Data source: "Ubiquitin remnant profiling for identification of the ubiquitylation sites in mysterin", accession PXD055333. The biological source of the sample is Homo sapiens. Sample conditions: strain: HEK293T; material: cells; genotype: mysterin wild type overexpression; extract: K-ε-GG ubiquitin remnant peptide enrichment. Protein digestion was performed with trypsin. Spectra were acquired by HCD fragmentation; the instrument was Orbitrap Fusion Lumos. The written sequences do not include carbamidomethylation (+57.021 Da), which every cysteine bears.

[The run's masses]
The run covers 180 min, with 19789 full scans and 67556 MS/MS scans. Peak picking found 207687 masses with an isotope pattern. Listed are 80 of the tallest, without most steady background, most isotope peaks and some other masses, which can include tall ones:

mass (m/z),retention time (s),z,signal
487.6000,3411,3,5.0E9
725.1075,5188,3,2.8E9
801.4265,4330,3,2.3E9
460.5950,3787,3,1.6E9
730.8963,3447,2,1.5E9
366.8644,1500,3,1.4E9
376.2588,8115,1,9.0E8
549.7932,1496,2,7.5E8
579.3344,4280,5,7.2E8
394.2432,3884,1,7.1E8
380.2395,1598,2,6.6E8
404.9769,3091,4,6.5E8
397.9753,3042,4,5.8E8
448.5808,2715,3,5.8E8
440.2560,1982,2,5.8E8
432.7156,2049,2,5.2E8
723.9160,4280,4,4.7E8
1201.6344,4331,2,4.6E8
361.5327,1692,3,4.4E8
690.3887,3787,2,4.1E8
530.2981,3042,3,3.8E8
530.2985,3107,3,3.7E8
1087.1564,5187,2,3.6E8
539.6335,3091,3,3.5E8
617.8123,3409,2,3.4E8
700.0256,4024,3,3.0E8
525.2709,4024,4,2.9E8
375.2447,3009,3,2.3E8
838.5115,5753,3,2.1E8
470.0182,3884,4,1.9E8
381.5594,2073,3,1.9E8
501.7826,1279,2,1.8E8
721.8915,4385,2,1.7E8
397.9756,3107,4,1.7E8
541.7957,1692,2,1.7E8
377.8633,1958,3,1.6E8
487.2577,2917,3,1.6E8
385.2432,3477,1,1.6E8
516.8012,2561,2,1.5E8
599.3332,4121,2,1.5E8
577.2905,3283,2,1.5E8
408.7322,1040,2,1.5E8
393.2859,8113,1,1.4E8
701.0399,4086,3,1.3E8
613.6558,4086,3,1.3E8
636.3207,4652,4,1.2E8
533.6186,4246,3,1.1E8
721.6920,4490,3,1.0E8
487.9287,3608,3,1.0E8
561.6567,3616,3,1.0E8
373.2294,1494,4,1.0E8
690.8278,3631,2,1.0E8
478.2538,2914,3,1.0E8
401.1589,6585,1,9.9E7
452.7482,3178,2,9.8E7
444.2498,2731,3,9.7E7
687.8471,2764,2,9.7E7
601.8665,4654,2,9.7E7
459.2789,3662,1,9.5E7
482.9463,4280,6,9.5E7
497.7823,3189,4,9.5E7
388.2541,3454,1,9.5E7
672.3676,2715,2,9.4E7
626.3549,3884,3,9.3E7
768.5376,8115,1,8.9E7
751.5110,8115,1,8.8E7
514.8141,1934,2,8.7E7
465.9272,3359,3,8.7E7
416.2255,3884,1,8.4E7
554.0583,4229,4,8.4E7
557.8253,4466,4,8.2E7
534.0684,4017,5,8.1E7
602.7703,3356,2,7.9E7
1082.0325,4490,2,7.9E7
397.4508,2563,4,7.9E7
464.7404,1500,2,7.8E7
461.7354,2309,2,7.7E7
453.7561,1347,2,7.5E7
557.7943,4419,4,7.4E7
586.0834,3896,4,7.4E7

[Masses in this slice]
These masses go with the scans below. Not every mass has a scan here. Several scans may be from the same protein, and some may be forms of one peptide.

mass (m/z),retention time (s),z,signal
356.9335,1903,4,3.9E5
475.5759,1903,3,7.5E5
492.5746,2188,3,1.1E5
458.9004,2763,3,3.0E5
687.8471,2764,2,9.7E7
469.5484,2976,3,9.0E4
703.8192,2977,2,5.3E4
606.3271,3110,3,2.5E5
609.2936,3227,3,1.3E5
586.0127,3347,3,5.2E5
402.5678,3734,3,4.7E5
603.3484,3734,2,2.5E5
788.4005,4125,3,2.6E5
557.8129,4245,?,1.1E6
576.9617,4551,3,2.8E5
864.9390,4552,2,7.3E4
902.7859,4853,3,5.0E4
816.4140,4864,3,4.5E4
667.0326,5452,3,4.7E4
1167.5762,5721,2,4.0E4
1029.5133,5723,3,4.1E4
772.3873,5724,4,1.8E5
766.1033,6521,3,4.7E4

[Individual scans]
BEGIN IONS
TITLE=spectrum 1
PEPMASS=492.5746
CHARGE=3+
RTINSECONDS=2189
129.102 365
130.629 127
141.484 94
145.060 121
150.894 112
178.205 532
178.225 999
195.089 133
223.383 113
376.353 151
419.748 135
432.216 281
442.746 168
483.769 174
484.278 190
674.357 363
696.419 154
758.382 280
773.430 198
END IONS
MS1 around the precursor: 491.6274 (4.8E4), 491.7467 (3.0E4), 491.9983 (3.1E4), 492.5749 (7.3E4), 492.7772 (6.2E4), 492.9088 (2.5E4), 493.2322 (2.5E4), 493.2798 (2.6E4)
Leading candidate: SGSDEVQVK(+114.04)QER
Conf.: 0.90
Source protein: Complement C3 (C3, Q2UVX4, Bos taurus), a common contaminant
Assignments:
b(2) 145.060
y(3) 432.216
y(4) 674.357
y(5) 773.430

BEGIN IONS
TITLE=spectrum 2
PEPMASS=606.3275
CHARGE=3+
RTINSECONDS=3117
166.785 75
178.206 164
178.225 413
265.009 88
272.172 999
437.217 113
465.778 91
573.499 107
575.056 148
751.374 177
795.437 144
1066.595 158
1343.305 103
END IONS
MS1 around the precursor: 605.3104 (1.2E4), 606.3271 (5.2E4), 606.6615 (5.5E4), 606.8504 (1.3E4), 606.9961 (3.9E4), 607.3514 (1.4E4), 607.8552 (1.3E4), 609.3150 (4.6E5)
Leading candidate: VGGGPSPAQPAGK(+114.04)VLDPR
Conf.: 0.60
Competing matches: another sequence or form, probability 0.40
Source protein: Angiomotin-like protein 1 (AMOTL1, Q8IY63), if the peptide is right
Assignments:
y(2) 272.172
b(6)-H2O 437.217
b(9) 751.374
y(9) 1066.595

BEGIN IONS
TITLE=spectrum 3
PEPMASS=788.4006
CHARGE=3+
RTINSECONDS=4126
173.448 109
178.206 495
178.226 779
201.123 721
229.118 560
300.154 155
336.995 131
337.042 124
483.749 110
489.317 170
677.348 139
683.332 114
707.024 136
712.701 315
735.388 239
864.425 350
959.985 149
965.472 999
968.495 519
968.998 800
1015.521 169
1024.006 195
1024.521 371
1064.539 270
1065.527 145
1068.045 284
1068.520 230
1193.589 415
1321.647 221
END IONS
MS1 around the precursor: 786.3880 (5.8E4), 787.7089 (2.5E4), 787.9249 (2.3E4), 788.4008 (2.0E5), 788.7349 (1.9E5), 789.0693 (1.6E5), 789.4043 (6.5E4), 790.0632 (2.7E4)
Leading candidate: DLAQGTK(+114.04)TLQEVTEMDSVKR
Conf.: 0.99
Source protein: Epiplakin (EPPK1, P58107)
Assignments:
a(2) 201.123
b(2) 229.118
b(3) 300.154
y(4) 489.317
y(6) 735.388
y(7) 864.425
y(16)-NH3++ 959.985
y(8) 965.472
y(16)++ 968.495
y(16)++ isotope 968.998
y(17)-NH3++ 1024.006
y(9) 1064.539
y(18)++ 1068.045
y(10) 1193.589
y(11) 1321.647

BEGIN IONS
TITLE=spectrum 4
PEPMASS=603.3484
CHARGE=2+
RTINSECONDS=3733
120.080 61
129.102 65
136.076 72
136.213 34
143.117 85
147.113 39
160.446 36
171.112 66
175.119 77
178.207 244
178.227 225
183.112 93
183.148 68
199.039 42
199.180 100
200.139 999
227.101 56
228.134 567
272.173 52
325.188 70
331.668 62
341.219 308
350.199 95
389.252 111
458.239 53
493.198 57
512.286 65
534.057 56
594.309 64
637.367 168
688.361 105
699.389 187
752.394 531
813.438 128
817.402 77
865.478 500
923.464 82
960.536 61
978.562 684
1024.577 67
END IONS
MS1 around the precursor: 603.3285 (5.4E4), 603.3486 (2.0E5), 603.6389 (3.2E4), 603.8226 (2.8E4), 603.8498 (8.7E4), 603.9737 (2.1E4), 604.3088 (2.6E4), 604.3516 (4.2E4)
Leading candidate: NILIDFTK(+114.04)K
Conf.: 0.95
Source protein: Hexokinase-1 (HK1, P19367)
Assignments:
imm F 120.080
y(1)-H2O 129.102
y(1) 147.113
a(2) 200.139
b(2) 228.134
b(3) 341.219
y(2) 389.252
y(4) 637.367
y(5) 752.394
y(6) 865.478
y(7) 978.562

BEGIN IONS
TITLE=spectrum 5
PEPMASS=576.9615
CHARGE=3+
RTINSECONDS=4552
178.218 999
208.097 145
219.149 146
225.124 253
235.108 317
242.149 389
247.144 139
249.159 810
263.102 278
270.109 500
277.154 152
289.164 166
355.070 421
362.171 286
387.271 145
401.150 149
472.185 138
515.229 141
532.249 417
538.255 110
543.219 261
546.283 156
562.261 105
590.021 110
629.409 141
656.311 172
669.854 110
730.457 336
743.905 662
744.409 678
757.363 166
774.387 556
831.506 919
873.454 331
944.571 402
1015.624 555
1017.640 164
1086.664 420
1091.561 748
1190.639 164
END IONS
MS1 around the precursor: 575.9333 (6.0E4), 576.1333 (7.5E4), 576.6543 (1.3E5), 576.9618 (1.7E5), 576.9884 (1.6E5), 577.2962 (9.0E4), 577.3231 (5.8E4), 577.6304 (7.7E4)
Leading candidate: YLDFVFAVK(+114.04)NENR
Conf.: 0.99
Source protein: Lysosome-associated membrane glycoprotein 2 (LAMP2, P13473)
Assignments:
a(2) 249.159
b(2) 277.154
y(2) 289.164
int. DFV 362.171
y(4) 532.249
y(8)++ 546.283
y(5)-NH3 757.363
y(5) 774.387
y(6) 873.454
y(8) 1091.561
y(9) 1190.639

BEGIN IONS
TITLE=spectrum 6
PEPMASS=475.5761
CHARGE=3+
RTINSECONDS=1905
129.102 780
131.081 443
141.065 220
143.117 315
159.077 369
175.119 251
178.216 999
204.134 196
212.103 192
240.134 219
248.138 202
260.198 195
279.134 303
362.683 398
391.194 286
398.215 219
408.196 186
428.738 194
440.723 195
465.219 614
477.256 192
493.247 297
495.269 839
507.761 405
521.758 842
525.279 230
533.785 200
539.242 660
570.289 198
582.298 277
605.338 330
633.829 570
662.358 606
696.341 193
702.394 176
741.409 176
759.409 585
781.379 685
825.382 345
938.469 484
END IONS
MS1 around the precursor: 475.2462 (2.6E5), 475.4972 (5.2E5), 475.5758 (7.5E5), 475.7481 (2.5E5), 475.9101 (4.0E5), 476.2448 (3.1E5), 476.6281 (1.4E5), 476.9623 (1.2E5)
Leading candidate: GTAEKLENSPGHGK
Conf.: 0.99
Source protein: Angiomotin-like protein 1 (AMOTL1, Q8IY63)
Assignments:
y(1)-H2O 129.102
a(2) 131.081
b(2)-H2O 141.065
b(2) 159.077
y(2) 204.134
b(3)-H2O 212.103
y(5)++ 248.138
y(4) 398.215
y(5) 495.269
y(10)-NH3++ 525.279
y(10)++ 533.785
y(6) 582.298
y(12)++ 633.829
y(7) 696.341
y(8) 825.382
y(9) 938.469

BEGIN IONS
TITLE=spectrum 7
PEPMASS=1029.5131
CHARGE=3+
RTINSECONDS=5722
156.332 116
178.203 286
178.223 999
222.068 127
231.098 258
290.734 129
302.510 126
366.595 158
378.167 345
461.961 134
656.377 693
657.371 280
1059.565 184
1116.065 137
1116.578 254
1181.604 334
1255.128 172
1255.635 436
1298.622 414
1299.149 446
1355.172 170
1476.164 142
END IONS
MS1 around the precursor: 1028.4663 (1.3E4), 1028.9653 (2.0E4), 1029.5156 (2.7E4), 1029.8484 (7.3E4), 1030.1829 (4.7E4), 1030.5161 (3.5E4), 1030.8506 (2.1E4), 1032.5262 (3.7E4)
Leading candidate: TEFLSFMNTELAAFTKNQK(+114.04)DPGVLDR
Conf.: 0.85
Competing matches: TEFLSFMNTELAAFTK(+114.04)NQKDPGVLDR, probability 0.05
Source protein: Protein S100-A11 (S100A11, P31949)
Assignments, assuming the first:
b(2) 231.098
b(3) 378.167
y(6) 656.377
y(19)++ 1116.065
y(20)++ 1181.604
y(21)++ 1255.128
y(10) 1255.635
y(22)++ 1298.622
y(23)++ 1355.172

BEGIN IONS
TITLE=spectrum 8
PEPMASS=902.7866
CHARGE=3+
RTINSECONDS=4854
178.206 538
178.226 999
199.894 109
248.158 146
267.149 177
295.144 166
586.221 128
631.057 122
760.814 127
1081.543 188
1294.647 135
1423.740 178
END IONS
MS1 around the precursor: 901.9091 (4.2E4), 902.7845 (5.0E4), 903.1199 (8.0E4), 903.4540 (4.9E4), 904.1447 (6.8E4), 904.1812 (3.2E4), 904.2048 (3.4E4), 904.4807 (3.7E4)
Leading candidate: FFEAVGVTYGNVQTLSDK(+114.04)SAMVTK
Conf.: 0.60
Competing matches: another sequence or form, probability 0.40
Source protein: Protein MMS22-like (MMS22L, Q6ZRQ5), if the peptide is right
Assignments:
y(2) 248.158
a(2) 267.149
b(2) 295.144
y(11) 1294.647

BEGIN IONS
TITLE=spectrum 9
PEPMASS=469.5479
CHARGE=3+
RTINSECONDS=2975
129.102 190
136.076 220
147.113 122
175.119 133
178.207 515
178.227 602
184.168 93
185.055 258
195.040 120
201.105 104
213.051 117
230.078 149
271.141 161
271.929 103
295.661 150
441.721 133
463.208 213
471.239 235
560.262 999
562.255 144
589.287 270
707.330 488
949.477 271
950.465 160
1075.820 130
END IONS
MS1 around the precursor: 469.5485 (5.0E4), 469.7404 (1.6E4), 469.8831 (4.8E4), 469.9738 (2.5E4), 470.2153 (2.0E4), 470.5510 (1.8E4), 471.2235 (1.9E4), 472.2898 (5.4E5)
Leading candidate: DNPMK(+114.04)FPCQR
Conf.: 0.99
Source protein: Complement C3 (C3, Q2UVX4, Bos taurus), a common contaminant
Assignments:
y(1) 175.119
b(2)-NH3 213.051
b(2) 230.078
y(3) 463.208
int. PMK(+114.04) 471.239
y(4) 560.262
y(8)++ 589.287
y(5) 707.330
y(6) 949.477

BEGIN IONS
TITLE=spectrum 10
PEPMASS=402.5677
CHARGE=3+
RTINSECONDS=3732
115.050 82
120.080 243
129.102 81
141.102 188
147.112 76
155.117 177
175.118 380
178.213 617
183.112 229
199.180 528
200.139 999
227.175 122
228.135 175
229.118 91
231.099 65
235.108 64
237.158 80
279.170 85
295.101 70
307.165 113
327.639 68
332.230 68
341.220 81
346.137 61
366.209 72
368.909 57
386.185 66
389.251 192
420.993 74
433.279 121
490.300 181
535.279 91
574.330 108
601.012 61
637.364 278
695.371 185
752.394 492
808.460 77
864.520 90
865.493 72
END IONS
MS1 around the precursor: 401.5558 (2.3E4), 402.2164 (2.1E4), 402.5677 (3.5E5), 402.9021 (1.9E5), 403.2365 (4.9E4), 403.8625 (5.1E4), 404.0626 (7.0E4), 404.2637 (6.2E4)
Same neutral mass as scan 4, at another charge and at about the same time. Recurring here: that scan's b(2), b(3), y(1), y(2), y(4) and y(5).
Leading candidate: NILIDFTK(+114.04)K
Conf.: 0.98
Source protein: Hexokinase-1 (HK1, P19367)
Assignments:
imm F 120.080
y(1)-H2O 129.102
y(1) 147.112
int. IL-CO 199.180
a(2) 200.139
int. IL 227.175
b(2) 228.135
int. ID 229.118
b(3) 341.220
y(2) 389.251
y(3) 490.300
y(4) 637.364
y(5) 752.394

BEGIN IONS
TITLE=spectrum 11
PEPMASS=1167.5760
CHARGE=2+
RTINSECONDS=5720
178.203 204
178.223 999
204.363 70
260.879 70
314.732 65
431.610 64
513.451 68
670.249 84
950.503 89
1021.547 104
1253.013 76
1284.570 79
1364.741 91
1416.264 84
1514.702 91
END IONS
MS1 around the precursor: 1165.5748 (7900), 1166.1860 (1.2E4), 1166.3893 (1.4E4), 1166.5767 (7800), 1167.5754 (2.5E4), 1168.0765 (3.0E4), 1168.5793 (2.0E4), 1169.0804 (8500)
Leading candidate: TEFLSFMNTELAAFTK(+114.04)NQK
Conf.: 0.55
Competing matches: TEFLSFMNTELAAFTKNQK(+114.04), probability 0.05; another sequence or form, probability 0.40
Source protein: Protein S100-A11 (S100A11, P31949), if the peptide is right
Assignments, assuming the first:
y(7) 950.503
y(8) 1021.547
y(11) 1364.741

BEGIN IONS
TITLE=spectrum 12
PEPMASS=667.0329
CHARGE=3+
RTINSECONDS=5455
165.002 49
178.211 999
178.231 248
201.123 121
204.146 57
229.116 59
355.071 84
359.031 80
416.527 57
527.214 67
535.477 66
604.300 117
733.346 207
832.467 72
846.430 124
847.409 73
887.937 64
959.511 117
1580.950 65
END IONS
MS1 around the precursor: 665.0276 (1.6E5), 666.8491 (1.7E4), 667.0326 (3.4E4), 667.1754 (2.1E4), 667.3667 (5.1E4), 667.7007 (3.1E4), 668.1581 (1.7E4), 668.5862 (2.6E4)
Leading candidate: EVTLGQVAK(+114.04)LLEAETQR
Conf.: 0.90
Source protein: Epiplakin (EPPK1, P58107)
Assignments:
a(2) 201.123
b(2) 229.116
y(5) 604.300
y(6) 733.346
y(7) 846.430
y(8) 959.511

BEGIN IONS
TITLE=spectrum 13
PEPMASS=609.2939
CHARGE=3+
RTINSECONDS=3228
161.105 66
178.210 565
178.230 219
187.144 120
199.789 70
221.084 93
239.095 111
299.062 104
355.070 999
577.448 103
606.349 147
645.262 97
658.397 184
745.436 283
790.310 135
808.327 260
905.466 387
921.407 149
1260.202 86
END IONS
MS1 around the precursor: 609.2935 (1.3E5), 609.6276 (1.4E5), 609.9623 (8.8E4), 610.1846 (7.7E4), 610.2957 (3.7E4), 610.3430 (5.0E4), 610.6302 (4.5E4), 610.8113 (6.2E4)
Leading candidate: HFSGESYLCSGALK(+114.04)R
Conf.: 0.90
Source protein: Protein MMS22-like (MMS22L, Q6ZRQ5)
Assignments:
b(6) 645.262
y(5) 658.397
y(6) 745.436
b(7)-H2O 790.310
b(7) 808.327
y(7) 905.466
b(8) 921.407

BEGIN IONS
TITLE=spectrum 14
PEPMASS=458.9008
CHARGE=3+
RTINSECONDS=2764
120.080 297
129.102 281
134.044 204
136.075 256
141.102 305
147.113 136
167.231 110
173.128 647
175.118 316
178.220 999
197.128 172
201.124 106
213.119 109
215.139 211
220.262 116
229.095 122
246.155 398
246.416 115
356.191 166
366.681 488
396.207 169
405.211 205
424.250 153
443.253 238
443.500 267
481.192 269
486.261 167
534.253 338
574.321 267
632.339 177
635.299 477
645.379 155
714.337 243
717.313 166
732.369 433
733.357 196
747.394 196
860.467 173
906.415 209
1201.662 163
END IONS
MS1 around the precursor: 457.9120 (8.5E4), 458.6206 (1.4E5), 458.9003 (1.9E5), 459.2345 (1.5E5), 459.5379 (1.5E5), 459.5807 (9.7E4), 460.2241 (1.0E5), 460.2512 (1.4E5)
Leading candidate: (+42.01)-AK(+114.04)ISSPTETER
Conf.: 0.99
Source protein: Protein S100-A11 (S100A11, P31949)
Assignments:
y(1) 175.118
b(2) 356.191
y(6)++ 366.681
y(3) 405.211
y(4) 534.253
y(5) 635.299
y(6)-H2O 714.337
y(8) 906.415

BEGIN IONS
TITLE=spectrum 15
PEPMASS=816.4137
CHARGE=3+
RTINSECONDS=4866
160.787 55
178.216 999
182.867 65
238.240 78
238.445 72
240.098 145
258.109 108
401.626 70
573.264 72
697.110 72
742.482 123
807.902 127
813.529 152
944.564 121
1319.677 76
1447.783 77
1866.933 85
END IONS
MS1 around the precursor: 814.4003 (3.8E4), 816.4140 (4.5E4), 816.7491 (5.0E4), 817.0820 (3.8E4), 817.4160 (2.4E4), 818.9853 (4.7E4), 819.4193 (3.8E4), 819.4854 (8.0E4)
Leading candidate: EQLDGLEK(+114.04)TCSQMAGVVQLVK
Conf.: 0.90
Source protein: Mitochondrial potassium channel (CCDC51, Q96ER9)
Assignments:
b(2)-H2O 240.098
b(2) 258.109
y(7) 742.482
y(8) 813.529
y(9) 944.564
y(12) 1319.677

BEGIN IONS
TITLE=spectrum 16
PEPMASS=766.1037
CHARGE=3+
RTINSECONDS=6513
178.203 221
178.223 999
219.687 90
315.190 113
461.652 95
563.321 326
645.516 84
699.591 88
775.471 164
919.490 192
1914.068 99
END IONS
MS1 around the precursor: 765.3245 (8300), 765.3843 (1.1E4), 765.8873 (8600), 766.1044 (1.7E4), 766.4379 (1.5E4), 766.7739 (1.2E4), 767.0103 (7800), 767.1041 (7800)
Leading candidate: K(+114.04)TYIGEIFTQILVLPYVGK
Conf.: 0.60
Competing matches: another sequence or form, probability 0.40
Source protein: Serpin B6 (SERPINB6, P35237), if the peptide is right
Assignments:
y(5) 563.321
y(7) 775.471
b(7) 919.490

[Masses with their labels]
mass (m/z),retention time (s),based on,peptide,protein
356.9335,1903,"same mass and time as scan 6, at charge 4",GTAEKLENSPGHGK,AMOTL1
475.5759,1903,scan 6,GTAEKLENSPGHGK,AMOTL1
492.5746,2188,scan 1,SGSDEVQVK(+114.04)QER,"C3 of Bos taurus, a contaminant"
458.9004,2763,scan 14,(+42.01)-AK(+114.04)ISSPTETER,S100A11
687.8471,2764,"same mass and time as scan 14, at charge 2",(+42.01)-AK(+114.04)ISSPTETER,S100A11
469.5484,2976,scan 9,DNPMK(+114.04)FPCQR,"C3 of Bos taurus, a contaminant"
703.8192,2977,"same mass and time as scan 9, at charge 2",DNPMK(+114.04)FPCQR,"C3 of Bos taurus, a contaminant"
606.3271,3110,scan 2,VGGGPSPAQPAGK(+114.04)VLDPR (uncertain),"AMOTL1, if the peptide is right"
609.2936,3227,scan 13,HFSGESYLCSGALK(+114.04)R,MMS22L
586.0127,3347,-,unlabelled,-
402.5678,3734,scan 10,NILIDFTK(+114.04)K,HK1
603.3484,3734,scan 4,NILIDFTK(+114.04)K,HK1
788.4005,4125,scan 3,DLAQGTK(+114.04)TLQEVTEMDSVKR,EPPK1
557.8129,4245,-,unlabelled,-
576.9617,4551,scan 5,YLDFVFAVK(+114.04)NENR,LAMP2
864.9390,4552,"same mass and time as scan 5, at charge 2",YLDFVFAVK(+114.04)NENR,LAMP2
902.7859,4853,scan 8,FFEAVGVTYGNVQTLSDK(+114.04)SAMVTK (uncertain),"MMS22L, if the peptide is right"
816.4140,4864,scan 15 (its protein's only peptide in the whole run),EQLDGLEK(+114.04)TCSQMAGVVQLVK,CCDC51 (rests on one peptide)
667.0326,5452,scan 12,EVTLGQVAK(+114.04)LLEAETQR,EPPK1
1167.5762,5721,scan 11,TEFLSFMNTELAAFTK(+114.04)NQK (uncertain),"S100A11, if the peptide is right"
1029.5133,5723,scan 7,TEFLSFMNTELAAFTKNQK(+114.04)DPGVLDR (site uncertain),S100A11
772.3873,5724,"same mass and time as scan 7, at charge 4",TEFLSFMNTELAAFTKNQK(+114.04)DPGVLDR (site uncertain),S100A11
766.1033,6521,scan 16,K(+114.04)TYIGEIFTQILVLPYVGK (uncertain),"SERPINB6, if the peptide is right"

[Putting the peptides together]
- Scans 1 and 9: 2 peptides of Complement C3 (C3, Q2UVX4, Bos taurus), a common contaminant. These scans cover residues 698-707 and 1569-1580 of its 1661 residues.
- Scans 3 and 12: 2 peptides of Epiplakin (EPPK1, P58107). These scans cover residues 858-874 and 2735-2754 of its 5088 residues.
- Scans 7 and 14: 2 peptides of Protein S100-A11 (S100A11, P31949). These scans cover residues 2-12 and 37-62 of its 105 residues. Scan 11 may belong here too.